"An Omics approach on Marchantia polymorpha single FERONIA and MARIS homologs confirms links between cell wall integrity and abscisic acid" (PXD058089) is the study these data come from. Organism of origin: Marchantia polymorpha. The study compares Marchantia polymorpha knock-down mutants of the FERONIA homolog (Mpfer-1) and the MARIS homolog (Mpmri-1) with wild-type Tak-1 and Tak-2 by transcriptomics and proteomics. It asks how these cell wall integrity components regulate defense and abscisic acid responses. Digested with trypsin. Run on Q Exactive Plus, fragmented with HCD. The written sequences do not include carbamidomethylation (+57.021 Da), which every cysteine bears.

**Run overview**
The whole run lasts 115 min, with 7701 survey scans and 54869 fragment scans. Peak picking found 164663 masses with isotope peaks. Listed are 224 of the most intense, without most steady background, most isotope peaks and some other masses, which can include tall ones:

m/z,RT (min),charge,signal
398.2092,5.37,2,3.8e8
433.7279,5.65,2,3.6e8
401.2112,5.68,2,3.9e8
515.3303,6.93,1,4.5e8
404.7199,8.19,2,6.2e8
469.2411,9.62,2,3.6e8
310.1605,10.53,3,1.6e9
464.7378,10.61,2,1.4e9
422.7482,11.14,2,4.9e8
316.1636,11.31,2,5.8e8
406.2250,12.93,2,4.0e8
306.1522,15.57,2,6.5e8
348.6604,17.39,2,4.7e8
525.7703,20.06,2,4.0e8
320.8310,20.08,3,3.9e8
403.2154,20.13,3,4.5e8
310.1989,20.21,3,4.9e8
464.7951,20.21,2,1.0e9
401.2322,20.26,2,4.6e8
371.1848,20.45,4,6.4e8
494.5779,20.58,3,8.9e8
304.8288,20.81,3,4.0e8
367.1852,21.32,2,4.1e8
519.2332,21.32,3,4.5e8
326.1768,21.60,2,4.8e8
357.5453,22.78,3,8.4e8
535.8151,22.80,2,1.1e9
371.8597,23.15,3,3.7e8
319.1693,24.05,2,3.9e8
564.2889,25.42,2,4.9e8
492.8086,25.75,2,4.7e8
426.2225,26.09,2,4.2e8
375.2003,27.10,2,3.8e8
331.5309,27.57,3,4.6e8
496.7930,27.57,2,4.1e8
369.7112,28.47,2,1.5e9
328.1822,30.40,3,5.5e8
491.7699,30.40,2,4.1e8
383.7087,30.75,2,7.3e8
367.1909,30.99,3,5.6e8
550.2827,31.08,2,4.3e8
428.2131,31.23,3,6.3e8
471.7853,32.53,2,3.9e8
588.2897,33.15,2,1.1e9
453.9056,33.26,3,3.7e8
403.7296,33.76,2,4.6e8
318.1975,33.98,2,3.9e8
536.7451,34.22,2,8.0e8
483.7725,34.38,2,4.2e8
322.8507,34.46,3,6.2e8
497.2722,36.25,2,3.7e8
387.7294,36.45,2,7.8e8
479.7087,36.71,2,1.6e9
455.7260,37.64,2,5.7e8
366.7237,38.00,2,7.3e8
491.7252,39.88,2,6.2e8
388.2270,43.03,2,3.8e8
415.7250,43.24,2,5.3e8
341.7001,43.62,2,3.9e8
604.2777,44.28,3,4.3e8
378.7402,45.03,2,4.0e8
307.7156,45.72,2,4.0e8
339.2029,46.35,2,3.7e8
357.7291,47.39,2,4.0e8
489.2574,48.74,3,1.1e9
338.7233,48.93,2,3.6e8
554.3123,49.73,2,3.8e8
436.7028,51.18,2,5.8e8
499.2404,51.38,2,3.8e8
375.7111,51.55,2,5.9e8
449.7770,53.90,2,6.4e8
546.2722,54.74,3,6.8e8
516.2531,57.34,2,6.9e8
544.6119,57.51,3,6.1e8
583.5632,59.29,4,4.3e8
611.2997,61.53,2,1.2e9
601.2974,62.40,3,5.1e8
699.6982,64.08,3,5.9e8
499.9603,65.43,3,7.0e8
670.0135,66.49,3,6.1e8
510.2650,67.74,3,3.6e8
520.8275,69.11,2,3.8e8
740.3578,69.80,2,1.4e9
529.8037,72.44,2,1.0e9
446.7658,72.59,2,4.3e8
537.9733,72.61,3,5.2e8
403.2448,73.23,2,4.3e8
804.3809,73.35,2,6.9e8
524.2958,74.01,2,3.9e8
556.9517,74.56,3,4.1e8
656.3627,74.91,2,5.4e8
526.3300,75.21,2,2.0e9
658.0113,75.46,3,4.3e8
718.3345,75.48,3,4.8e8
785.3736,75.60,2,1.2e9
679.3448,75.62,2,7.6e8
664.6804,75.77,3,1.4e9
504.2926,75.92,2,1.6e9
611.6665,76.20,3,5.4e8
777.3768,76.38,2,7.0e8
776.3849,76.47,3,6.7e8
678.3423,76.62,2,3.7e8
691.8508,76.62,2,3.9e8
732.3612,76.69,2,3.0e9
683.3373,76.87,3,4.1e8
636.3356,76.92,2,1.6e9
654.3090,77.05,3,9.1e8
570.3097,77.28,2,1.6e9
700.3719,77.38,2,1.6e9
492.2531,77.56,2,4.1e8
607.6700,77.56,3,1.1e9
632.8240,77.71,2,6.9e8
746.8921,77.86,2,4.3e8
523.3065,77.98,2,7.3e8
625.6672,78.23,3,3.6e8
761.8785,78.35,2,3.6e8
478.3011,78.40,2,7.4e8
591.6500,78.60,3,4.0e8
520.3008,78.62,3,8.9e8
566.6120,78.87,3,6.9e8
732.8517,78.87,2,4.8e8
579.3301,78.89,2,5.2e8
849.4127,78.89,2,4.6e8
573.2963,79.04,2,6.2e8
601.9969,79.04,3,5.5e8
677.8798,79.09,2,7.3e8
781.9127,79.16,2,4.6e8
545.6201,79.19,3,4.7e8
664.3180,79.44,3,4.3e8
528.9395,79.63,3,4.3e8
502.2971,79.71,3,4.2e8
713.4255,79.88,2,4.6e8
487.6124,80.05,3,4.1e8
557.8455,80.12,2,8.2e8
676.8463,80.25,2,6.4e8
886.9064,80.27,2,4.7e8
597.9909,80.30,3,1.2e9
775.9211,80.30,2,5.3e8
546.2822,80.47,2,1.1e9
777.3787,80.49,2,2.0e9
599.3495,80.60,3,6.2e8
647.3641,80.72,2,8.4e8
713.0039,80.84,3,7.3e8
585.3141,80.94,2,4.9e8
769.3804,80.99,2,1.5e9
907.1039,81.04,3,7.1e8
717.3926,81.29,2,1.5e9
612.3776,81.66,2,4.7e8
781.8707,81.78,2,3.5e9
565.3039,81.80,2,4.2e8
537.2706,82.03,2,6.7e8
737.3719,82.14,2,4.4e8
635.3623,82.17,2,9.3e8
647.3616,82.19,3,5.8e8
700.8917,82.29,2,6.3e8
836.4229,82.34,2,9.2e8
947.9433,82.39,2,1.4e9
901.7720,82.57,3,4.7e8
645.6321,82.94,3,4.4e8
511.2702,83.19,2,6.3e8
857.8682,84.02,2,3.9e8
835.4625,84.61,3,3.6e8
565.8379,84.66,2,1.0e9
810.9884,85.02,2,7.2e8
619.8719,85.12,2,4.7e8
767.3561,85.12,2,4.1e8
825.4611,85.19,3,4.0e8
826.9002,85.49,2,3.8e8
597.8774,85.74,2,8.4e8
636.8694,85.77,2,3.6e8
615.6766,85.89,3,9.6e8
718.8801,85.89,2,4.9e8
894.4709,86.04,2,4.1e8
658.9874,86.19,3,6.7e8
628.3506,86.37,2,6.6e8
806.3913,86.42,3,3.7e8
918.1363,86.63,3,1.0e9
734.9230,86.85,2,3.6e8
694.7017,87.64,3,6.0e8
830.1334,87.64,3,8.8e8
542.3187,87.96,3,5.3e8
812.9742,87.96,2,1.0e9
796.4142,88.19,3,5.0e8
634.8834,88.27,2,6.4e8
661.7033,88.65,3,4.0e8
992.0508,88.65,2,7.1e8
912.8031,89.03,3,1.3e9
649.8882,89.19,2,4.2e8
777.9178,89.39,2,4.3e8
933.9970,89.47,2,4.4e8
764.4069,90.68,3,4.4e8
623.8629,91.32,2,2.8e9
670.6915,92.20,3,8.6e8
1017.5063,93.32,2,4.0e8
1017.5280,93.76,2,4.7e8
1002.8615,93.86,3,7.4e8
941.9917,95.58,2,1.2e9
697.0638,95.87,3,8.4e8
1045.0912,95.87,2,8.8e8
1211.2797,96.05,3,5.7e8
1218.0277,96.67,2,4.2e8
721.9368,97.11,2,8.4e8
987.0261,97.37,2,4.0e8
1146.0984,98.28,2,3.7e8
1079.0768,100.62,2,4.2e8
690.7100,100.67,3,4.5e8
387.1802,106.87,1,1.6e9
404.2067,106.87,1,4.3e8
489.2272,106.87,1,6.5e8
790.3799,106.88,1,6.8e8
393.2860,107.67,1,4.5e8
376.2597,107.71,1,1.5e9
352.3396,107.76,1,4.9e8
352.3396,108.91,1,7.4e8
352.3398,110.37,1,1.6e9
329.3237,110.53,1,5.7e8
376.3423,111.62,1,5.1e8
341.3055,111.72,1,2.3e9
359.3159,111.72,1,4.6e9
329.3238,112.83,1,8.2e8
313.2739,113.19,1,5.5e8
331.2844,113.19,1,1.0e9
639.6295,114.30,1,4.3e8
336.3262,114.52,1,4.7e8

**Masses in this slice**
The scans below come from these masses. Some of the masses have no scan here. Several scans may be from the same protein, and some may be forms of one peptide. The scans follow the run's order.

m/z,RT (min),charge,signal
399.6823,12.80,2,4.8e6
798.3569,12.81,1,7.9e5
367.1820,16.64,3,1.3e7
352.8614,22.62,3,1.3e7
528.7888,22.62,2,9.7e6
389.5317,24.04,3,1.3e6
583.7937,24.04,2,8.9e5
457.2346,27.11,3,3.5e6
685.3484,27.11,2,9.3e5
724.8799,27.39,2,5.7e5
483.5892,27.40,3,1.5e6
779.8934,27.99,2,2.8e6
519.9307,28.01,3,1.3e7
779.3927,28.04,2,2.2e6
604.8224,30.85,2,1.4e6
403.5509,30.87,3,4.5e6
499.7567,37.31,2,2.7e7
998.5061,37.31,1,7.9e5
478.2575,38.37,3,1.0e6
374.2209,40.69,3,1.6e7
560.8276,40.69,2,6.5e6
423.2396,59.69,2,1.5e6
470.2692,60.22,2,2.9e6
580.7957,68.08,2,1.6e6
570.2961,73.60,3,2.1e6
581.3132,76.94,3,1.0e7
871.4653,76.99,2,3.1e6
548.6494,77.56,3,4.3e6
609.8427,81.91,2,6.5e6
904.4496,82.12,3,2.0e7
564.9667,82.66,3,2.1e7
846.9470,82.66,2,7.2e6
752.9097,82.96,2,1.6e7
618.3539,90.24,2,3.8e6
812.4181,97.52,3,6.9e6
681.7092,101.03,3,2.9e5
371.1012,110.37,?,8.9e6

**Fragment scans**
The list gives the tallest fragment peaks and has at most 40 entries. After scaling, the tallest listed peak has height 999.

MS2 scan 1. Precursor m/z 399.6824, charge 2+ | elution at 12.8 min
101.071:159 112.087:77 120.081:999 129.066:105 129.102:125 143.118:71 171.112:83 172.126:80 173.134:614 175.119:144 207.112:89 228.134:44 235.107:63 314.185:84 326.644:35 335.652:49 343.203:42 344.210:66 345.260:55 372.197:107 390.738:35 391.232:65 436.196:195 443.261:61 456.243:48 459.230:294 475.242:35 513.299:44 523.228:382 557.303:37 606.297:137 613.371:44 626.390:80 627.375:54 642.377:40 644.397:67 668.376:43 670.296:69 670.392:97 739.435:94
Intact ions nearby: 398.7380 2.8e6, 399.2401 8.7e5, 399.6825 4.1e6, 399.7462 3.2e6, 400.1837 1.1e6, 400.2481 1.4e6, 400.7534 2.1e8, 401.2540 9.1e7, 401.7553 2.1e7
Proposed sequence: GAFSGM[Oxidation]GR [0.99]
Source protein: UBX domain-containing protein (AXG93_3228s1040, A0A176WHI3)
Annotation: 101.07: a2, 112.09: imm R-NH3, 120.08: imm F, 129.07: b2, 175.12: y1, 207.11: internal-FS-CO, 235.11: internal-FS, 326.64: y6-H2O++, 335.65: y6++, 372.20: y4-CH4SO, 436.20: y4, 459.23: y5-CH4SO, 523.23: y5, 606.30: y6-CH4SO, 670.30: y6

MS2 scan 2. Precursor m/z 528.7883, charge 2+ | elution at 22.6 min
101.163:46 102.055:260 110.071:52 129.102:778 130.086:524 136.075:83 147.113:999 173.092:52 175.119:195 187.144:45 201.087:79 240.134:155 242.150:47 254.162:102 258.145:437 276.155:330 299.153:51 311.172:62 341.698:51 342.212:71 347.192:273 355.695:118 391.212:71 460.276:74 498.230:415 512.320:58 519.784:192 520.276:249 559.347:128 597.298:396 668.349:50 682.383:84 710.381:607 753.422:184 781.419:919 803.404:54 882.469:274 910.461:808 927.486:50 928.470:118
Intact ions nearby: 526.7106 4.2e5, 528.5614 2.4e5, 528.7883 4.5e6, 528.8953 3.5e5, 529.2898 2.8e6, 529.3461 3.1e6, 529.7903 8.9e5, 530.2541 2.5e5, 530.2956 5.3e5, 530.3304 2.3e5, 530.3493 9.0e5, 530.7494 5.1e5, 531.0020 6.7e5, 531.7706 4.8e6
Proposed sequence: PREDVLAEK [0.90]
Annotation: 102.06: imm E, 129.10: y1-H2O, 130.09: y1-NH3, 147.11: y1, 173.09: internal-AE-CO, 201.09: internal-AE, 254.16: b2, 258.15: y2-H2O, 276.16: y2, 299.15: b5++, 347.19: y3, 355.70: b6++, 391.21: b7++, 460.28: y4, 498.23: b4, 519.78: precursor-H2O++, 520.28: precursor-NH3++, 559.35: y5, 597.30: b5, 682.38: a6, 710.38: b6, 753.42: a7, 781.42: b7, 882.47: a8, 910.46: b8

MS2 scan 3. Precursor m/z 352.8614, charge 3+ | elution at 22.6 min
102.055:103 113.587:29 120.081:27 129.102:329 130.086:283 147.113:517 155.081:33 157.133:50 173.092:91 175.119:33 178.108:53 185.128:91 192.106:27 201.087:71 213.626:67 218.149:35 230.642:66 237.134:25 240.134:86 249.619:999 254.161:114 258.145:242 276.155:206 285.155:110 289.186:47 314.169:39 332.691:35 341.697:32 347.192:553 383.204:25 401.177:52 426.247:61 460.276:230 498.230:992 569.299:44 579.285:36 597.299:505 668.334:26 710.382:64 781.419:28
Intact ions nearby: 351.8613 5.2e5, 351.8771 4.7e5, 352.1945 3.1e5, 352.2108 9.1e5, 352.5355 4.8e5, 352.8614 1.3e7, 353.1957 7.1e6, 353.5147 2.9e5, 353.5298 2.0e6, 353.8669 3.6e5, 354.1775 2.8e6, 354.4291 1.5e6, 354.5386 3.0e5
The same neutral mass as scan 2, in a different charge state and at about the same time. Shared peaks include that scan's b4, b5, b6, b7, y1, y2, y3 and y4.
Proposed sequence: PREDVLAEK [0.90]
Annotation: 102.06: imm E, 129.10: y1-H2O, 130.09: y1-NH3, 147.11: y1, 157.13: internal-LA-CO, 173.09: internal-AE-CO, 185.13: internal-LA, 192.11: b3++, 201.09: internal-AE, 230.64: y4++, 237.13: b2-NH3, 249.62: b4++, 254.16: b2, 258.15: y2-H2O, 276.16: y2, 314.17: internal-LAE, 347.19: y3, 383.20: b3, 401.18: internal-RED, 460.28: y4, 498.23: b4, 569.30: a5, 579.29: b5-H2O, 597.30: b5, 710.38: b6, 781.42: b7

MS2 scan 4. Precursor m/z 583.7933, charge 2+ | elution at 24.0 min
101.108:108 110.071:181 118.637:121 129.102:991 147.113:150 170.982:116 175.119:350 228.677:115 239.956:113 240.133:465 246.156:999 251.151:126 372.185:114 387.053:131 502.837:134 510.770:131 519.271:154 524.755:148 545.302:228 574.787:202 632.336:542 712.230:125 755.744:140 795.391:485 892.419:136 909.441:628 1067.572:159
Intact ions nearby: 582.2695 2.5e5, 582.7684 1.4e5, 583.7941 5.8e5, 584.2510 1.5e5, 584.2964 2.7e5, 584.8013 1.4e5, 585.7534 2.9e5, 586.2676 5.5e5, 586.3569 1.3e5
Proposed sequence: EKNYSALDAR [0.99]
Source protein: Exocyst complex component (Mp_1g07700, A0AAF6AMN4)
Annotation: 101.11: imm K, 175.12: y1, 240.13: b2-H2O, 246.16: y2, 372.19: b3, 519.27: y9++, 545.30: y5, 574.79: precursor-H2O++, 632.34: y6, 795.39: y7, 892.42: y8-NH3, 909.44: y8

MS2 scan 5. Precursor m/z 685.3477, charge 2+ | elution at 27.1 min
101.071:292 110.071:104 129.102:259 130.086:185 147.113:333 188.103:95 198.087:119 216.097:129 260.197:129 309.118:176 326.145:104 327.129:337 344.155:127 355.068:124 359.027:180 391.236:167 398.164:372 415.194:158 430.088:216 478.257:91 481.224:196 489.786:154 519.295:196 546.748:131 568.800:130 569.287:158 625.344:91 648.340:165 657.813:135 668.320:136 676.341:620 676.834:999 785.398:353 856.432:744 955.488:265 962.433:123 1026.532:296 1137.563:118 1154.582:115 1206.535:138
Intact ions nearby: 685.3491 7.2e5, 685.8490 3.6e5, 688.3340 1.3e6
Proposed sequence: QSQAVAHEQMLK [0.99]
Source protein: Exocyst complex component (Mp_1g07700, A0AAF6AMN4)
Annotation: 101.07: a1, 110.07: imm H, 129.10: y1-H2O, 130.09: y1-NH3, 147.11: y1, 188.10: a2, 198.09: b2-H2O, 216.10: b2, 260.20: y2, 326.15: b3-H2O, 327.13: b3-NH3, 344.16: b3, 391.24: y3, 398.16: b4-NH3, 415.19: b4, 478.26: y8++, 481.22: b9-H2O++, 519.30: y4, 546.75: b10-H2O++, 568.80: y10-H2O++, 569.29: y10-NH3++, 648.34: y5, 676.34: precursor-H2O++, 676.83: precursor-NH3++, 785.40: y6, 856.43: y7, 955.49: y8, 962.43: b9-NH3, 1026.53: y9, 1137.56: y10-NH3, 1154.58: y10, 1206.54: b11-NH3

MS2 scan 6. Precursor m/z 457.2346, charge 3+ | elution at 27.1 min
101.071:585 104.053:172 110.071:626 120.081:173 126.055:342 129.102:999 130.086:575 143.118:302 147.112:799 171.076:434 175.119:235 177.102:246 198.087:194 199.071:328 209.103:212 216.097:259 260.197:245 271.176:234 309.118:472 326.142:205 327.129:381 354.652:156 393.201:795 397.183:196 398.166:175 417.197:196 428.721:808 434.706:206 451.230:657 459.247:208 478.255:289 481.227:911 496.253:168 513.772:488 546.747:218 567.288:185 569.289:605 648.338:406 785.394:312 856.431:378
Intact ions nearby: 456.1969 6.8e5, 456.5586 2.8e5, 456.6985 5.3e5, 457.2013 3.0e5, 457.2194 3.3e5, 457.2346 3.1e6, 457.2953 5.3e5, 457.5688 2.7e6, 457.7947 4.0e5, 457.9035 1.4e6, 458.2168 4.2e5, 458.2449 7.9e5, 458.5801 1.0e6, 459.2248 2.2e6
Same neutral mass as scan 5, at another charge and at about the same time. The peaks in common include scan 5's b2, y1, y2, y5, y6, y7 and y8++.
Proposed sequence: QSQAVAHEQMLK [0.99]
Source protein: Exocyst complex component (Mp_1g07700, A0AAF6AMN4)
Annotation: 101.07: a1, 104.05: imm M, 110.07: imm H, 129.10: y1-H2O, 130.09: y1-NH3, 147.11: y1, 198.09: b2-H2O, 199.07: b2-NH3, 209.10: internal-AH, 216.10: b2, 260.20: y2, 326.14: b3-H2O, 327.13: b3-NH3, 393.20: y6++, 397.18: b4-H2O, 398.17: b4-NH3, 417.20: b8-H2O++, 428.72: y7++, 451.23: precursor-H2O+++, 478.26: y8++, 481.23: b9-H2O++, 496.25: b5-H2O, 513.77: y9++, 546.75: b10-H2O++, 567.29: b6-H2O, 569.29: y10-NH3++, 648.34: y5, 785.39: y6, 856.43: y7

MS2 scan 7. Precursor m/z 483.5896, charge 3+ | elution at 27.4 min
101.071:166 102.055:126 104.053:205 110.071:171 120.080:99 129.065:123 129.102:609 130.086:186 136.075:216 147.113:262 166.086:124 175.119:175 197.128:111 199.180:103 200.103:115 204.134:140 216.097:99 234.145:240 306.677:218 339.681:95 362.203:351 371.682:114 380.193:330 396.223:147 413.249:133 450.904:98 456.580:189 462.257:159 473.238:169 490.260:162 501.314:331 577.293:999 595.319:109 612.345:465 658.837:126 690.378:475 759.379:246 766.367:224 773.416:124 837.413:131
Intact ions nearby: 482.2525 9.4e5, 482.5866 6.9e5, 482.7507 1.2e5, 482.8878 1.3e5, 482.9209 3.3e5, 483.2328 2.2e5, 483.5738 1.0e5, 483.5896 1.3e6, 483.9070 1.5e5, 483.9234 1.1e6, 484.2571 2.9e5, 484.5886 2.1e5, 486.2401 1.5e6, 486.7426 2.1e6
Proposed sequence: KGINAQM[Oxidation]ISQGASK [0.99]
Source protein: aspartate kinase (AXG93_3415s1120, A0A176WGT5)
Annotation: 101.07: imm Q, 104.05: imm M, 129.07: internal-GA, 129.10: y1-H2O, 130.09: y1-NH3, 147.11: y1, 200.10: internal-AQ, 216.10: internal-SQ, 234.15: y2, 306.68: b6++, 362.20: y4, 371.68: b7-NH3++, 380.19: b7++, 396.22: b4-NH3, 413.25: b4, 462.26: precursor-CH4SO+++, 473.24: y5-NH3, 490.26: y5, 577.29: y6, 595.32: b6-NH3, 612.35: b6, 690.38: y7, 759.38: b7, 773.42: y8-CH4SO, 837.41: y8

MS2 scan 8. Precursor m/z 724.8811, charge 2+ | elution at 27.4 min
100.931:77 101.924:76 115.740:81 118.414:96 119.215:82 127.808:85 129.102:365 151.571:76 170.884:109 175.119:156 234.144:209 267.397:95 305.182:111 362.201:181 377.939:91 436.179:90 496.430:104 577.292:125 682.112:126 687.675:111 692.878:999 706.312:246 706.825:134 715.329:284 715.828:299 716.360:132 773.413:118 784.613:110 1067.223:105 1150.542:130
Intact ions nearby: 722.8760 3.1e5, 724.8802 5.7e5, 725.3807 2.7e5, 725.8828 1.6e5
Same neutral mass as scan 7, in a different charge state and at about the same time. Shared peaks include that scan's y2, y4 and y6.
Proposed sequence: KGINAQM[Oxidation]ISQGASK [0.90]
Source protein: aspartate kinase (AXG93_3415s1120, A0A176WGT5)
Annotation: 129.10: y1-H2O, 234.14: y2, 305.18: y3, 362.20: y4, 577.29: y6, 692.88: precursor-CH4SO++, 716.36: precursor-NH3++, 773.41: y8-CH4SO, 1150.54: y11

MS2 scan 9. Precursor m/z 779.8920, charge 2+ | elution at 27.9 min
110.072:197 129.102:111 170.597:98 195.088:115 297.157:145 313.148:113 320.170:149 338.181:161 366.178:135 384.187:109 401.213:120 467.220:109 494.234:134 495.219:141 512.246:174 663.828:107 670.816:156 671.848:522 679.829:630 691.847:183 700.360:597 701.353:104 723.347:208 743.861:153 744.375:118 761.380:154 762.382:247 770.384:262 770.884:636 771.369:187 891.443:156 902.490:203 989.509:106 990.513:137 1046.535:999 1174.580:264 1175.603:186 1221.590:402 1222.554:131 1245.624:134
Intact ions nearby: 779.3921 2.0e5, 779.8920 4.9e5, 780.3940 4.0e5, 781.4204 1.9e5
Proposed sequence: ASGPAQGSGSFGGPRPK with an M+1 precursor [0.99]
Source protein: UBX domain-containing protein (AXG93_3228s1040, A0A176WHI3)
Annotation: 129.10: y1-H2O, 297.16: internal-PAQ, 313.15: b4, 366.18: b5-H2O, 384.19: b5, 494.23: b6-H2O, 495.22: b6-NH3, 512.25: b6, 671.85: y14++, 691.85: y15-NH3++, 700.36: y15++, 743.86: y16++, 770.38: precursor-H2O++, 770.88: precursor-NH3++, 902.49: y9, 989.51: y10, 990.51: y10 isotope, 1046.54: y11, 1174.58: y12, 1245.62: y13

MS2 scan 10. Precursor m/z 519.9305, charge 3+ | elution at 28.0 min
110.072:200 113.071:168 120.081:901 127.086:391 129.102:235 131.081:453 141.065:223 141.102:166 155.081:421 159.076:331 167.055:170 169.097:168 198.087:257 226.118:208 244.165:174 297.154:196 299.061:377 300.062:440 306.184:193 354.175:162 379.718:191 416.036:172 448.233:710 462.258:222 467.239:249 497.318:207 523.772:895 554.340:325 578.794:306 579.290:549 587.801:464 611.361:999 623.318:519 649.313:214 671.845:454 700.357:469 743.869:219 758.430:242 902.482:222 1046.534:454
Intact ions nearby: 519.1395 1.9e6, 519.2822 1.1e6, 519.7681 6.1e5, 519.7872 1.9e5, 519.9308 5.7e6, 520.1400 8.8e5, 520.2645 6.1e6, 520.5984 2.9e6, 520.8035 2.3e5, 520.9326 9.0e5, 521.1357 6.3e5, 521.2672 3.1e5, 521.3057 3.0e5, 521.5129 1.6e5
Proposed sequence: ASGPAQGSGSFGGPRPK [0.99]
Source protein: UBX domain-containing protein (AXG93_3228s1040, A0A176WHI3)
Annotation: 120.08: imm F, 127.09: internal-GP-CO, 129.10: y1-H2O, 131.08: a2, 141.07: b2-H2O, 141.10: internal-PA-CO, 155.08: internal-GP, 159.08: b2, 169.10: internal-PA, 198.09: b3-H2O, 226.12: internal-GPA, 244.17: y2, 297.15: internal-PAQ, 306.18: y6++, 354.18: internal-GPAQ, 379.72: y7++, 448.23: y14+++, 467.24: y15+++, 497.32: y4, 523.77: y11++, 554.34: y5, 578.79: y12-H2O++, 579.29: y12-NH3++, 587.80: y12++, 611.36: y6, 623.32: y13++, 671.85: y14++, 700.36: y15++, 743.87: y16++, 758.43: y7, 902.48: y9, 1046.53: y11

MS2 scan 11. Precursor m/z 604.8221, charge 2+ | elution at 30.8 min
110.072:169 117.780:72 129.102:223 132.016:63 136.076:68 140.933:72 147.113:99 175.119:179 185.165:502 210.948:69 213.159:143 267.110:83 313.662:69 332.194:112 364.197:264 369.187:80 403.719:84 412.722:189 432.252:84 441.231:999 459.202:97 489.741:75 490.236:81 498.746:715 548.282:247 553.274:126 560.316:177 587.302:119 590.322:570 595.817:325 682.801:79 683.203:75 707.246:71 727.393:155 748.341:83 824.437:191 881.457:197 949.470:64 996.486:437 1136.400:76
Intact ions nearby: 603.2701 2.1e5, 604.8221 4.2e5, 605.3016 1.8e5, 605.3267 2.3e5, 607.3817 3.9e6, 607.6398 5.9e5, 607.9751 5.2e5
Proposed sequence: LVDGPHGTLSGR [0.99]
Source protein: Exocyst complex component (Mp_1g07700, A0AAF6AMN4)
Annotation: 110.07: imm H, 175.12: y1, 185.17: a2, 213.16: b2, 364.20: y7++, 403.72: y8-H2O++, 412.72: y8++, 432.25: y4, 441.23: y9++, 489.74: y10-H2O++, 490.24: y10-NH3++, 498.75: y10++, 548.28: y11++, 590.32: y6, 595.82: precursor-H2O++, 727.39: y7, 824.44: y8, 881.46: y9, 996.49: y10

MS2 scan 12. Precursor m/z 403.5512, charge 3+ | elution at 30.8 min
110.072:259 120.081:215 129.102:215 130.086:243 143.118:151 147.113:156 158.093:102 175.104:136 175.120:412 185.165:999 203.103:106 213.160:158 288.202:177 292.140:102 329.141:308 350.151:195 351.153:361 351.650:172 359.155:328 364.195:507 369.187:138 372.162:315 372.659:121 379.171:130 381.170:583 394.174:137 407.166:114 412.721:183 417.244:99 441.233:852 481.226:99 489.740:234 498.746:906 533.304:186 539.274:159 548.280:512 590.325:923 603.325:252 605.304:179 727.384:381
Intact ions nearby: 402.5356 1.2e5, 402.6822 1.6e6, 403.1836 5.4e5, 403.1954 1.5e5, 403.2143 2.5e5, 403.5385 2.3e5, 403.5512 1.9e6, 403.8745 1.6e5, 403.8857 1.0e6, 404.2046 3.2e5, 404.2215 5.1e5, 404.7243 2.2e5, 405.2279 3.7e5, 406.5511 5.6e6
Same neutral mass as scan 11, in a different charge state and at about the same time. The peaks in common include scan 11's y1, y6, y7, y7++, y8++, y9++, y10++ and y11++.
Proposed sequence: LVDGPHGTLSGR [0.99]
Source protein: Exocyst complex component (Mp_1g07700, A0AAF6AMN4)
Annotation: 110.07: imm H, 158.09: y1-NH3, 175.12: y1, 185.17: a2, 213.16: b2, 292.14: internal-GPH, 364.20: y7++, 407.17: internal-DGPH, 412.72: y8++, 441.23: y9++, 489.74: y10-H2O++, 498.75: y10++, 533.30: y5, 539.27: y11-H2O++, 548.28: y11++, 590.33: y6, 727.38: y7

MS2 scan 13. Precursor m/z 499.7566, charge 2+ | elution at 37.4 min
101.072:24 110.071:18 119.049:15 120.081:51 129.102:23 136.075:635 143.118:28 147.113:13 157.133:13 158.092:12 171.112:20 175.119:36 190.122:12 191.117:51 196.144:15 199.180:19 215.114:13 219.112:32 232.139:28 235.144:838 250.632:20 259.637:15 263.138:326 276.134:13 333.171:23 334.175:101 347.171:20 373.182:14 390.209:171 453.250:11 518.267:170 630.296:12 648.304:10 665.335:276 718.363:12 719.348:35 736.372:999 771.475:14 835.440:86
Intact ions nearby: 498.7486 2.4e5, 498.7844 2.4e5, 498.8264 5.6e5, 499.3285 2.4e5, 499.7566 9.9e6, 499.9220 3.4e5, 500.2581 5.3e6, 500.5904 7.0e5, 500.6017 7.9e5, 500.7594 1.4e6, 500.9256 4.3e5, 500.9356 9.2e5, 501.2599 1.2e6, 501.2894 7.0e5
Proposed sequence: YVAFQGTGR [0.99]
Source protein: UBX domain-containing protein (AXG93_3228s1040, A0A176WHI3)
Annotation: 101.07: imm Q, 120.08: imm F, 136.08: imm Y, 143.12: internal-VA-CO, 158.09: y1-NH3, 171.11: internal-VA, 175.12: y1, 191.12: internal-AF-CO, 215.11: y2-NH3, 219.11: internal-AF, 232.14: y2, 235.14: a2, 250.63: y5-H2O++, 259.64: y5++, 263.14: b2, 276.13: internal-FQ, 333.17: y6++, 334.18: b3, 347.17: internal-AFQ, 373.18: y4-NH3, 390.21: y4, 518.27: y5, 665.34: y6, 718.36: y7-H2O, 719.35: y7-NH3, 736.37: y7, 835.44: y8

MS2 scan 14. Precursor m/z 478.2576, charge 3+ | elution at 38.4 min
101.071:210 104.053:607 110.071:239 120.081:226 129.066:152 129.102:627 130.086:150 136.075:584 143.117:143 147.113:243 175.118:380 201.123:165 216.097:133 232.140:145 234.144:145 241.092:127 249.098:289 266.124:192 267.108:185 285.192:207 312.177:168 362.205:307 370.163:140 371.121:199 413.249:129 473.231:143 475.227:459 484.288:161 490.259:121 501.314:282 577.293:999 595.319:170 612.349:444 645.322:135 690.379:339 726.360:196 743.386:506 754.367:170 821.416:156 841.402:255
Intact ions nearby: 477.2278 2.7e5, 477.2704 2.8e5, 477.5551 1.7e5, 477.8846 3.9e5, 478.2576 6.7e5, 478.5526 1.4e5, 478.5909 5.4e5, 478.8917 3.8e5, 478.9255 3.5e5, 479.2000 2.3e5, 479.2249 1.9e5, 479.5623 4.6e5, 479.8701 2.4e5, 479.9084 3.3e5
Relative to scan 7, the neutral mass is about 16.00 Da lighter. The peaks in common include scan 7's b4, b6, y1, y2, y4, y5, y6 and y7. Shifted by that mass: that scan's b7 to 743.39, y8 to 821.42.
Proposed sequence: KGINAQMISQGASK [0.99]
Source protein: aspartate kinase (AXG93_3415s1120, A0A176WGT5)
Annotation: 101.07: imm Q, 104.05: imm M, 129.07: internal-GA, 129.10: y1-H2O, 130.09: y1-NH3, 147.11: y1, 201.12: internal-IS, 216.10: internal-SQ, 234.14: y2, 362.21: y4, 413.25: b4, 473.23: y5-NH3, 484.29: b5, 490.26: y5, 577.29: y6, 595.32: b6-NH3, 612.35: b6, 690.38: y7, 726.36: b7-NH3, 743.39: b7, 821.42: y8

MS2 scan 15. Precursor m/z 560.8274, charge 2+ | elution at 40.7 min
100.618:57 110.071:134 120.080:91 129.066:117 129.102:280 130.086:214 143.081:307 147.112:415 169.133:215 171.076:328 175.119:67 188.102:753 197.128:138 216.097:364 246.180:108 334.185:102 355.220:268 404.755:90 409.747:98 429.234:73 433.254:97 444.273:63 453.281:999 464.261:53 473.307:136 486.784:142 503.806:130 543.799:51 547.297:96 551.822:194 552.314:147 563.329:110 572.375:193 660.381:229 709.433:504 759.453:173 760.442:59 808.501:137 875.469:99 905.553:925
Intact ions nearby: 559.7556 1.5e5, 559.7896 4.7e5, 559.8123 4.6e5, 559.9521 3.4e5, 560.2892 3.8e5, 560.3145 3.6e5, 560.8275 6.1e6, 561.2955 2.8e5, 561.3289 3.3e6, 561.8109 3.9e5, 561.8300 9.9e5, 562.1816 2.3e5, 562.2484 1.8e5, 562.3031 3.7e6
Proposed sequence: NTPVHVNLVK [0.99]
Source protein: UBX domain-containing protein (AXG93_3228s1040, A0A176WHI3)
Annotation: 110.07: imm H, 129.10: y1-H2O, 130.09: y1-NH3, 147.11: y1, 169.13: internal-PV-CO, 188.10: a2, 197.13: internal-PV, 216.10: b2, 246.18: y2, 334.19: internal-PVH, 355.22: y6++, 404.76: y7++, 429.23: b8-H2O++, 433.25: internal-PVHV, 453.28: y8++, 464.26: internal-HVNL, 473.31: y4, 503.81: y9++, 547.30: internal-PVHVN, 551.82: precursor-H2O++, 552.31: precursor-NH3++, 572.38: y5, 660.38: internal-PVHVNL, 709.43: y6, 808.50: y7, 875.47: b8, 905.55: y8

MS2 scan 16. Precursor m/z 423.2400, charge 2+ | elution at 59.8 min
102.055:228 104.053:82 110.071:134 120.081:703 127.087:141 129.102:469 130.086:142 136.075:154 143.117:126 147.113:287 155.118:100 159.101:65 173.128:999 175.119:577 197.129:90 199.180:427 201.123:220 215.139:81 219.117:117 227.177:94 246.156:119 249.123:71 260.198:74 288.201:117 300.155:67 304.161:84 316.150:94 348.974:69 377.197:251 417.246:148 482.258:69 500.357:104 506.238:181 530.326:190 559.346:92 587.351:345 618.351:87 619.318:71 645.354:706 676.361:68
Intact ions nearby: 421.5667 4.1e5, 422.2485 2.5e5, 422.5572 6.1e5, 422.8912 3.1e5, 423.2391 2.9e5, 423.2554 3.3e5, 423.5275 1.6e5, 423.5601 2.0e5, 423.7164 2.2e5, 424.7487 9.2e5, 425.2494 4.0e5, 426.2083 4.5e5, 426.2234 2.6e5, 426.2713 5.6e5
Proposed sequence: SLDILER [0.75]
Source protein: Exocyst complex component (Mp_1g07700, A0AAF6AMN4), if the peptide is right
Annotation: 102.06: imm E, 173.13: a2, 175.12: y1, 201.12: b2, 304.16: y2, 316.15: b3, 417.25: y3, 530.33: y4, 645.35: y5

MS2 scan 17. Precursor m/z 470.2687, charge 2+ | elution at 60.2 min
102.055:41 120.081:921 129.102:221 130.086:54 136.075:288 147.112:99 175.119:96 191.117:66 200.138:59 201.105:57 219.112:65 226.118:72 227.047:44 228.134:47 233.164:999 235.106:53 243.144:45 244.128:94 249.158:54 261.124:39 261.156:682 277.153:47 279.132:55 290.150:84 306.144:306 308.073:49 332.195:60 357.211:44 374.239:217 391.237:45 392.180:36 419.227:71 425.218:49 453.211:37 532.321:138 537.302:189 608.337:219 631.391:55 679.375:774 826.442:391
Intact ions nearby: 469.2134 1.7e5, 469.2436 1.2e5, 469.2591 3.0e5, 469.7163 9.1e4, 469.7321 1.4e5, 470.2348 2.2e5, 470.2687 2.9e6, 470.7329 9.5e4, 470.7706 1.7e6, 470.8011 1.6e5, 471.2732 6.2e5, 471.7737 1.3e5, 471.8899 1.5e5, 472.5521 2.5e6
Proposed sequence: IFAAYLNK [0.99]
Source protein: aspartate kinase (AXG93_3415s1120, A0A176WGT5)
Annotation: 120.08: imm F, 129.10: y1-H2O, 130.09: y1-NH3, 136.08: imm Y, 147.11: y1, 191.12: internal-FA-CO, 200.14: internal-LN-CO, 219.11: internal-FA, 228.13: internal-LN, 233.16: a2, 235.11: internal-AY, 243.14: y2-H2O, 244.13: y2-NH3, 249.16: internal-YL-CO, 261.16: b2, 277.15: internal-YL, 290.15: internal-FAA, 306.14: internal-AAY, 332.20: b3, 357.21: y3-NH3, 374.24: y3, 419.23: internal-AAYL, 453.21: internal-FAAY, 537.30: y4, 608.34: y5, 679.38: b6, 826.44: y7

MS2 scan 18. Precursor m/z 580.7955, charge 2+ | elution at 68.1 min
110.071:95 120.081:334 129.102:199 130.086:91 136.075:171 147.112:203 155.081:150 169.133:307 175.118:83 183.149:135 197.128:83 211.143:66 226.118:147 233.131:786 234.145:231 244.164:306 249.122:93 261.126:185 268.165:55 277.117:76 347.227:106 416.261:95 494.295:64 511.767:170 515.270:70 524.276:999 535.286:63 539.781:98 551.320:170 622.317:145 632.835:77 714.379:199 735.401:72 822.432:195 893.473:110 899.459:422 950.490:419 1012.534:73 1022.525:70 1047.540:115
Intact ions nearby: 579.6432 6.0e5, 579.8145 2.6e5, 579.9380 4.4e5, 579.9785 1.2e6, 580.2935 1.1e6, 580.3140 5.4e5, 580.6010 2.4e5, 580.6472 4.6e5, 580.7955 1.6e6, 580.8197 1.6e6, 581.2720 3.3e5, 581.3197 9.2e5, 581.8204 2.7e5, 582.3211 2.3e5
Proposed sequence: M[Oxidation]LGQYGFLSK with an M+1 precursor [0.99]
Source protein: aspartate kinase (AXG93_3415s1120, A0A176WGT5)
Annotation: 120.08: imm F, 129.10: y1-H2O, 130.09: y1-NH3, 136.08: imm Y, 147.11: y1, 197.13: b2-CH4SO, 233.13: a2, 234.15: y2, 261.13: b2, 347.23: y3, 494.30: y4, 551.32: y5, 714.38: y6, 899.46: y8, 1012.53: y9

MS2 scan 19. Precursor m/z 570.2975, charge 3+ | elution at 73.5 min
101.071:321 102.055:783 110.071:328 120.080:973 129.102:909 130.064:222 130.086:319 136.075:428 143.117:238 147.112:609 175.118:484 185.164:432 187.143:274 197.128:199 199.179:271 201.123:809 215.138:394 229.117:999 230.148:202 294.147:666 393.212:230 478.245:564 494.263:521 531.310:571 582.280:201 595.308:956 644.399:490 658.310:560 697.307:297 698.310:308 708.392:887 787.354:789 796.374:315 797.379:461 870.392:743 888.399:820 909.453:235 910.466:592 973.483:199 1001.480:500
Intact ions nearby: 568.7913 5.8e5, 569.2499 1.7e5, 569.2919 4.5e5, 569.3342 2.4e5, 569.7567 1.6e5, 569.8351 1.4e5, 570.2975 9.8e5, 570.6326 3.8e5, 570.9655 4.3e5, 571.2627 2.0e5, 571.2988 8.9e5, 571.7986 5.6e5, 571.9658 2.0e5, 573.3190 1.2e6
Proposed sequence: ERDVSAETLLTTVM[Oxidation]K [0.99]
Source protein: aspartate kinase (AXG93_3415s1120, A0A176WGT5)
Annotation: 102.06: a1, 129.10: y1-H2O, 130.09: y1-NH3, 147.11: y1, 187.14: internal-TL-CO, 197.13: internal-TL-H2O, 201.12: internal-TV, 215.14: internal-TL, 230.15: y2-CH4SO, 294.15: y2, 393.21: y3, 494.26: y4, 531.31: y5-CH4SO, 595.31: y5, 658.31: b6, 708.39: y6, 787.35: b7, 870.39: b8-H2O, 888.40: b8, 973.48: a9, 1001.48: b9

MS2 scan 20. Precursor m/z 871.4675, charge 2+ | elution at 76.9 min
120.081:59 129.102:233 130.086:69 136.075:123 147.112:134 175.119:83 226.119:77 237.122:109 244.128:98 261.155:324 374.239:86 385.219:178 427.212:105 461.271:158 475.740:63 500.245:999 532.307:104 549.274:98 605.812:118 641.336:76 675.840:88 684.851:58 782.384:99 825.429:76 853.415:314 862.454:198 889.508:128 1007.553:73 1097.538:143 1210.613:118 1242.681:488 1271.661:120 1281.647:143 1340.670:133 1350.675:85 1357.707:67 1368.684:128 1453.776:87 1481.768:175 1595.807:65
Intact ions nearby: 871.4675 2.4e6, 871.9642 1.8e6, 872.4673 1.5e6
Proposed sequence: RLDDPANAPFLASINK [0.99]
Source protein: UBX domain-containing protein (AXG93_3228s1040, A0A176WHI3)
Annotation: 120.08: imm F, 129.10: y1-H2O, 130.09: y1-NH3, 147.11: y1, 244.13: y2-NH3, 261.16: y2, 374.24: y3, 385.22: b3, 427.21: b8++, 461.27: y4, 475.74: b9++, 500.25: b4, 532.31: y5, 549.27: b10++, 605.81: b11++, 641.34: b12++, 675.84: b13-H2O++, 684.85: b13++, 782.38: b7, 853.42: b8, 862.45: precursor-H2O++, 889.51: y8, 1097.54: b10, 1210.61: b11, 1242.68: y12, 1281.65: b12, 1340.67: y13-NH3, 1350.68: b13-H2O, 1357.71: y13, 1368.68: b13, 1453.78: a14, 1481.77: b14, 1595.81: b15

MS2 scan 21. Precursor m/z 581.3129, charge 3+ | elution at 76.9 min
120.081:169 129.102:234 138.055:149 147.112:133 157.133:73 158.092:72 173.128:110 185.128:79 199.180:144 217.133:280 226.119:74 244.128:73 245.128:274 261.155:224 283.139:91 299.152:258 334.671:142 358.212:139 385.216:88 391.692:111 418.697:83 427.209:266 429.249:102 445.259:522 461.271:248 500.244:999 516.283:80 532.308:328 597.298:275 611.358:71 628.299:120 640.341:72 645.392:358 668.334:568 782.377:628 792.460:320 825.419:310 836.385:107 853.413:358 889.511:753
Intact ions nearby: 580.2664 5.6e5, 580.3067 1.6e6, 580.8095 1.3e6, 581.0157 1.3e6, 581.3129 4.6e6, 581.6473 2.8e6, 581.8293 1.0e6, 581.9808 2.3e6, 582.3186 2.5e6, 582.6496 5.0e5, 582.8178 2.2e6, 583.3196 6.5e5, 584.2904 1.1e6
Same neutral mass as scan 20, at another charge and at about the same time. Recurring here: that scan's b7, b8, b8++, y1, y2, y4, y5 and y8.
Proposed sequence: RLDDPANAPFLASINK [0.99]
Source protein: UBX domain-containing protein (AXG93_3228s1040, A0A176WHI3)
Annotation: 120.08: imm F, 129.10: y1-H2O, 147.11: y1, 157.13: internal-LA-CO, 185.13: internal-LA, 217.13: internal-PF-CO, 244.13: y2-NH3, 245.13: internal-PF, 261.16: y2, 283.14: internal-PAN, 299.15: b5++, 334.67: b6++, 358.21: internal-PFL, 385.22: b3, 391.69: b7++, 418.70: b8-NH3++, 427.21: b8++, 429.25: internal-APFL, 445.26: y8++, 461.27: y4, 500.24: b4, 516.28: internal-PFLAS, 532.31: y5, 597.30: b5, 640.34: a6, 645.39: y6, 668.33: b6, 782.38: b7, 792.46: y7, 825.42: a8, 836.39: b8-NH3, 853.41: b8, 889.51: y8

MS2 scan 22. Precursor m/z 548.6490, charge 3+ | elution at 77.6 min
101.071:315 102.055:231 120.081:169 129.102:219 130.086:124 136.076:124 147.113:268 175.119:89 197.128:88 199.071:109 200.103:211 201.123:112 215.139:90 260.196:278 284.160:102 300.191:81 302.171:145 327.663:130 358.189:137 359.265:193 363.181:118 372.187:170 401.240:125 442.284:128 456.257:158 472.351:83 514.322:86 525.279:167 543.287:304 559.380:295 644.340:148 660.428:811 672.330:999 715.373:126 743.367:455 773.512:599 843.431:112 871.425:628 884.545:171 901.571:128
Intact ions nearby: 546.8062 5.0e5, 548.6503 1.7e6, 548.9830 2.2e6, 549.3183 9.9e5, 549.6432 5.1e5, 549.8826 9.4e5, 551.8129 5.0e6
Proposed sequence: ARDLSEAQLTSIVLK [0.99]
Source protein: aspartate kinase (AXG93_3415s1120, A0A176WGT5)
Annotation: 101.07: imm Q, 102.06: imm E, 129.10: y1-H2O, 130.09: y1-NH3, 147.11: y1, 197.13: internal-LT-H2O, 200.10: internal-AQ, 201.12: internal-LS, 215.14: internal-LT, 260.20: y2, 284.16: internal-LTS-H2O, 300.19: internal-SIV, 302.17: internal-LTS, 327.66: b6-H2O++, 359.27: y3, 363.18: b7-H2O++, 372.19: b7++, 401.24: internal-TSIV, 442.28: y8-H2O++, 456.26: b4, 472.35: y4, 525.28: b5-H2O, 543.29: b5, 559.38: y5, 660.43: y6, 672.33: b6, 715.37: a7, 743.37: b7, 773.51: y7, 843.43: a8, 871.43: b8, 884.55: y8-NH3, 901.57: y8

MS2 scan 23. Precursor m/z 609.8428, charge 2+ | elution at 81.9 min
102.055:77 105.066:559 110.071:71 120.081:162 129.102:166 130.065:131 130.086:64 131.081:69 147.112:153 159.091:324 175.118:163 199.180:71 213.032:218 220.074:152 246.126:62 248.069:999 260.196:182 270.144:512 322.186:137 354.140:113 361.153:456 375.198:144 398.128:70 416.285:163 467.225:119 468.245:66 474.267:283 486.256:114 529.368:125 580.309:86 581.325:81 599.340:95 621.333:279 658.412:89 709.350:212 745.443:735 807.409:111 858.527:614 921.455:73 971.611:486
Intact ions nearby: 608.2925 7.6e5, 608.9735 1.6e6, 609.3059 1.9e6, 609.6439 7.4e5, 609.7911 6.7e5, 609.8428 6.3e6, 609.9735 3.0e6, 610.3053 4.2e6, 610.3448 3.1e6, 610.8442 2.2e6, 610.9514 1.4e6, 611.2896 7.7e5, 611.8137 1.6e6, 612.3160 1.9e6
Proposed sequence: SCLISELGVIK [0.99]
Source protein: aspartate kinase (AXG93_3415s1120, A0A176WGT5)
Annotation: 102.06: imm E, 129.10: y1-H2O, 130.09: y1-NH3, 147.11: y1, 220.07: a2, 248.07: b2, 260.20: y2, 361.15: b3, 416.29: y4, 529.37: y5, 658.41: y6, 745.44: y7, 858.53: y8, 971.61: y9

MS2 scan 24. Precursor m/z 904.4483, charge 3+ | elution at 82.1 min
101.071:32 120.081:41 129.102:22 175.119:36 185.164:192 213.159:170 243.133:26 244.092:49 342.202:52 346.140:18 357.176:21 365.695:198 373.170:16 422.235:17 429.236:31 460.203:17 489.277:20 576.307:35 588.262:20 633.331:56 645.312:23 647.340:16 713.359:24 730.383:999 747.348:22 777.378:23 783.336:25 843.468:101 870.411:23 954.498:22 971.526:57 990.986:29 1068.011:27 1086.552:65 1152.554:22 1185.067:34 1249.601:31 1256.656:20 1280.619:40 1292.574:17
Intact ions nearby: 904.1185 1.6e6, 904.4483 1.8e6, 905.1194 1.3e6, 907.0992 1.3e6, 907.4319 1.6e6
Proposed sequence: VLESFADDKFQSSGLDQLPGSSNLR with an M+1 precursor [0.99]
Source protein: Exocyst complex component (Mp_1g07700, A0AAF6AMN4)
Annotation: 101.07: imm Q, 120.08: imm F, 175.12: y1, 185.16: a2, 213.16: b2, 243.13: internal-LE, 244.09: internal-DQ, 342.20: b3, 357.18: internal-LDQ, 365.70: y7++, 373.17: internal-SGLD, 422.24: y8++, 429.24: b4, 489.28: y4, 576.31: b5, 633.33: y6, 647.34: b6, 713.36: y7-NH3, 730.38: y7, 747.35: b14-H2O++, 843.47: y8, 870.41: b16++, 954.50: y9-NH3, 971.53: y9, 990.99: b18++, 1068.01: b20++, 1086.55: y10, 1152.55: b10, 1185.07: y22++, 1249.60: y23++, 1256.66: y12, 1280.62: b11

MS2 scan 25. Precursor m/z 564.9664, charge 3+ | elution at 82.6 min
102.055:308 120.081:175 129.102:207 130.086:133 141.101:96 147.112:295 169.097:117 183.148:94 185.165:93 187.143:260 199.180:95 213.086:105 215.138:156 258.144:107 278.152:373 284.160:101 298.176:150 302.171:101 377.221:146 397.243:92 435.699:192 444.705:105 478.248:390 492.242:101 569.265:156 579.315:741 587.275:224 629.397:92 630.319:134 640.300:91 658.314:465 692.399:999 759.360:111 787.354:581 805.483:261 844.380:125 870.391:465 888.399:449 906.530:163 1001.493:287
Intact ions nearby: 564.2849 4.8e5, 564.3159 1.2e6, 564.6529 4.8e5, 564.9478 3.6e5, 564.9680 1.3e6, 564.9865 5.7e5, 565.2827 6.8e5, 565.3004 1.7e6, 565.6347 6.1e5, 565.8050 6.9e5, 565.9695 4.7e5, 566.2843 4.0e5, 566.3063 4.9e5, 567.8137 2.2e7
Relative to scan 19, this peptide measures about 15.99 Da lighter. The peaks in common include that scan's b6, b7, b8, b9 and y1. Shifted by that mass: that scan's y2 to 278.15, y3 to 377.22, y5 to 579.32, y6 to 692.40.
Proposed sequence: ERDVSAETLLTTVMK [0.99]
Source protein: aspartate kinase (AXG93_3415s1120, A0A176WGT5)
Annotation: 102.06: a1, 129.10: y1-H2O, 130.09: y1-NH3, 147.11: y1, 187.14: internal-TL-CO, 215.14: internal-TL, 258.14: internal-VSA, 278.15: y2, 284.16: internal-TTV-H2O, 302.17: internal-TTV, 377.22: y3, 435.70: b8-H2O++, 444.71: b8++, 492.24: b9-H2O++, 569.27: b5-H2O, 579.32: y5, 587.28: b5, 630.32: a6, 640.30: b6-H2O, 658.31: b6, 692.40: y6, 759.36: a7, 787.35: b7, 805.48: y7, 870.39: b8-H2O, 888.40: b8, 906.53: y8, 1001.49: b9

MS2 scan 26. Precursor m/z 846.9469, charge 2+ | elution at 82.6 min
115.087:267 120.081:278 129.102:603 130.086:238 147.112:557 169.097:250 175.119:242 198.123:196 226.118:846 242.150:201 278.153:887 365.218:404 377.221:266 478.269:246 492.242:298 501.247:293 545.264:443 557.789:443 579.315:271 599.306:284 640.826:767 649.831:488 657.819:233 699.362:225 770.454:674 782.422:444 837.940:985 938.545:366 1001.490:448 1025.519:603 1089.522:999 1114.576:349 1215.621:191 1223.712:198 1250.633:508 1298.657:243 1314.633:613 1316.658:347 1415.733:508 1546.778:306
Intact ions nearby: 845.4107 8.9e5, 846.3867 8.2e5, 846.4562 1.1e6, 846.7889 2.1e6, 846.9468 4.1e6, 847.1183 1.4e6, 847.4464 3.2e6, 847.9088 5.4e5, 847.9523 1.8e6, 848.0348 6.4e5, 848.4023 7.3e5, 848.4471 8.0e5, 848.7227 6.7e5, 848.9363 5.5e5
The same neutral mass as scan 25, at another charge and at about the same time. Recurring here: that scan's b9, y1, y2, y3 and y5.
Proposed sequence: ERDVSAETLLTTVMK [0.99]
Source protein: aspartate kinase (AXG93_3415s1120, A0A176WGT5)
Annotation: 129.10: y1-H2O, 130.09: y1-NH3, 147.11: y1, 278.15: y2, 377.22: y3, 478.27: y4, 492.24: b9-H2O++, 501.25: b9++, 557.79: b10++, 579.32: y5, 599.31: b11-H2O++, 649.83: b12-H2O++, 699.36: b13-H2O++, 782.42: y14++, 837.94: precursor-H2O++, 1001.49: b9, 1114.58: b10, 1215.62: b11, 1298.66: b12-H2O, 1316.66: b12, 1415.73: b13, 1546.78: b14

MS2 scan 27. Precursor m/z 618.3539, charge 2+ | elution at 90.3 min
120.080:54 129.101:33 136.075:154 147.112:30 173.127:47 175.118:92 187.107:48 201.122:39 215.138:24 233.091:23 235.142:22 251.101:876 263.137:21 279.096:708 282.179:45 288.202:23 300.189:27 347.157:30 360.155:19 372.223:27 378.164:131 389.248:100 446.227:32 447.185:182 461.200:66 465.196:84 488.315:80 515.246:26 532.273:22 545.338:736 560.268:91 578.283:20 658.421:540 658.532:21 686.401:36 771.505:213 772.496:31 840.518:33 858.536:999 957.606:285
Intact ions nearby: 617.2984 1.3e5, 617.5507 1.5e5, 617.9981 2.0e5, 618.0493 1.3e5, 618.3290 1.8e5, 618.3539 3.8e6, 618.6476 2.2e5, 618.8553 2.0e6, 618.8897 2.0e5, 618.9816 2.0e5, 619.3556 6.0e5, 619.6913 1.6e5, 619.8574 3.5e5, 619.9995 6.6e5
Proposed sequence: DYVSLLGVTLR [0.99]
Source protein: Exocyst complex component (Mp_1g07700, A0AAF6AMN4)
Annotation: 136.08: imm Y, 173.13: internal-SL-CO, 175.12: y1, 187.11: internal-VS, 201.12: internal-SL, 215.14: internal-TL, 235.14: internal-YV-CO, 251.10: a2, 263.14: internal-YV, 279.10: b2, 282.18: internal-VSL-H2O, 288.20: y2, 300.19: internal-VSL, 360.16: b3-H2O, 372.22: y3-NH3, 378.16: b3, 389.25: y3, 447.19: b4-H2O, 465.20: b4, 488.32: y4, 545.34: y5, 560.27: b5-H2O, 578.28: b5, 658.42: y6, 771.51: y7, 840.52: y8-H2O, 858.54: y8, 957.61: y9

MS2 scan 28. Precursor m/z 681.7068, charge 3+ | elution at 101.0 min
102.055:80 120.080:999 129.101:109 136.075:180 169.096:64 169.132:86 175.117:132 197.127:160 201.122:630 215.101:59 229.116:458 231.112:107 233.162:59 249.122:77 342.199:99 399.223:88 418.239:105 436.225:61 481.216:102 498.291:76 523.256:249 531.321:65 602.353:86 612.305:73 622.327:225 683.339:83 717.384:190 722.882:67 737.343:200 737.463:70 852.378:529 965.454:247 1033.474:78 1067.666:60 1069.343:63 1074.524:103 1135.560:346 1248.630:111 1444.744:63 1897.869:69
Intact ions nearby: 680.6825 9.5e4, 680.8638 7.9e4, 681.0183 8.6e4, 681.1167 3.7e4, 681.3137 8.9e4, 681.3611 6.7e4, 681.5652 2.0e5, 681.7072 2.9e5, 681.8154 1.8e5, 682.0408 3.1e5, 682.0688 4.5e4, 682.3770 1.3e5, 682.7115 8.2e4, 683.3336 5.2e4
Proposed sequence: DLLGVTPVIGLLDDVSNFR [0.99]
Source protein: Nudix hydrolase domain-containing protein (AXG93_3102s1020, A0A176WB02)
Annotation: 120.08: imm F, 169.13: internal-PV-CO, 175.12: y1, 197.13: internal-PV, 201.12: a2, 215.10: internal-DV, 229.12: b2, 342.20: b3, 399.22: b4, 436.23: y3, 498.29: b5, 523.26: y4, 622.33: y5, 722.88: y13++, 737.34: y6, 852.38: y7, 965.45: y8, 1135.56: y10, 1248.63: y11, 1444.74: y13

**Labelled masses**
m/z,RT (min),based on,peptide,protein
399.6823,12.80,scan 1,GAFSGM[Oxidation]GR,UBX domain-containing protein (A0A176WHI3)
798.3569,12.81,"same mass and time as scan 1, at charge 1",GAFSGM[Oxidation]GR,UBX domain-containing protein (A0A176WHI3)
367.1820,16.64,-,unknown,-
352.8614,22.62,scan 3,PREDVLAEK,-
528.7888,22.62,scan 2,PREDVLAEK,-
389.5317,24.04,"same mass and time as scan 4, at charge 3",EKNYSALDAR,Exocyst complex component (A0AAF6AMN4)
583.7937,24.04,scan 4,EKNYSALDAR,Exocyst complex component (A0AAF6AMN4)
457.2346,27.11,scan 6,QSQAVAHEQMLK,Exocyst complex component (A0AAF6AMN4)
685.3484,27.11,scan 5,QSQAVAHEQMLK,Exocyst complex component (A0AAF6AMN4)
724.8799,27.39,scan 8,KGINAQM[Oxidation]ISQGASK,aspartate kinase (A0A176WGT5)
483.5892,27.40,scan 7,KGINAQM[Oxidation]ISQGASK,aspartate kinase (A0A176WGT5)
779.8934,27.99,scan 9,ASGPAQGSGSFGGPRPK with an M+1 precursor,UBX domain-containing protein (A0A176WHI3)
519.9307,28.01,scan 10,ASGPAQGSGSFGGPRPK,UBX domain-containing protein (A0A176WHI3)
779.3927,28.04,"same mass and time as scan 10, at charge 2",ASGPAQGSGSFGGPRPK,UBX domain-containing protein (A0A176WHI3)
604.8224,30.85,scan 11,LVDGPHGTLSGR,Exocyst complex component (A0AAF6AMN4)
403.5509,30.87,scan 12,LVDGPHGTLSGR,Exocyst complex component (A0AAF6AMN4)
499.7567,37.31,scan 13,YVAFQGTGR,UBX domain-containing protein (A0A176WHI3)
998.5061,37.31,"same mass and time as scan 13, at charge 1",YVAFQGTGR,UBX domain-containing protein (A0A176WHI3)
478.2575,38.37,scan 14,KGINAQMISQGASK,aspartate kinase (A0A176WGT5)
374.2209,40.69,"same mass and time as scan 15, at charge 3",NTPVHVNLVK,UBX domain-containing protein (A0A176WHI3)
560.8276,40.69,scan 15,NTPVHVNLVK,UBX domain-containing protein (A0A176WHI3)
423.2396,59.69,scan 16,SLDILER (uncertain),"Exocyst complex component (A0AAF6AMN4), if the peptide is right"
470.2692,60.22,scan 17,IFAAYLNK,aspartate kinase (A0A176WGT5)
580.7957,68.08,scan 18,M[Oxidation]LGQYGFLSK with an M+1 precursor,aspartate kinase (A0A176WGT5)
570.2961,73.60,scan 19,ERDVSAETLLTTVM[Oxidation]K,aspartate kinase (A0A176WGT5)
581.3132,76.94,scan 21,RLDDPANAPFLASINK,UBX domain-containing protein (A0A176WHI3)
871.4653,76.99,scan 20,RLDDPANAPFLASINK,UBX domain-containing protein (A0A176WHI3)
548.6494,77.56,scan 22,ARDLSEAQLTSIVLK,aspartate kinase (A0A176WGT5)
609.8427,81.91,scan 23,SCLISELGVIK,aspartate kinase (A0A176WGT5)
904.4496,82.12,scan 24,VLESFADDKFQSSGLDQLPGSSNLR with an M+1 precursor,Exocyst complex component (A0AAF6AMN4)
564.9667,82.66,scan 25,ERDVSAETLLTTVMK,aspartate kinase (A0A176WGT5)
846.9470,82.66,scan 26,ERDVSAETLLTTVMK,aspartate kinase (A0A176WGT5)
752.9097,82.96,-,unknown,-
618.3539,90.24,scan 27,DYVSLLGVTLR,Exocyst complex component (A0AAF6AMN4)
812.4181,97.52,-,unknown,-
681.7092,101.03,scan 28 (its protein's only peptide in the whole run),DLLGVTPVIGLLDDVSNFR,Nudix hydrolase domain-containing protein (A0A176WB02) (rests on one peptide)
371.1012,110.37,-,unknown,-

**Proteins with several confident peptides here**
- Scans 1, 9, 10, 13, 15, 20 and 21: 5 peptides of UBX domain-containing protein (AXG93_3228s1040, A0A176WHI3). These scans cover residues 162-178, 265-272, 316-331, 344-353 and 366-374 of its 502 residues.
- Scans 4, 5, 6, 11, 12, 24 and 27: 5 peptides of Exocyst complex component (Mp_1g07700, A0AAF6AMN4). These scans cover residues 390-400, 571-582, 587-598, 693-717 and 745-754 of its 795 residues. Scan 16 may belong here too.
- Scans 7, 8, 14, 17, 18, 19, 22, 23, 25 and 26: 6 peptides of aspartate kinase (AXG93_3415s1120, A0A176WGT5). These scans cover residues 95-109, 165-175, 231-238, 401-415, 428-437 and 524-537 of its 565 residues.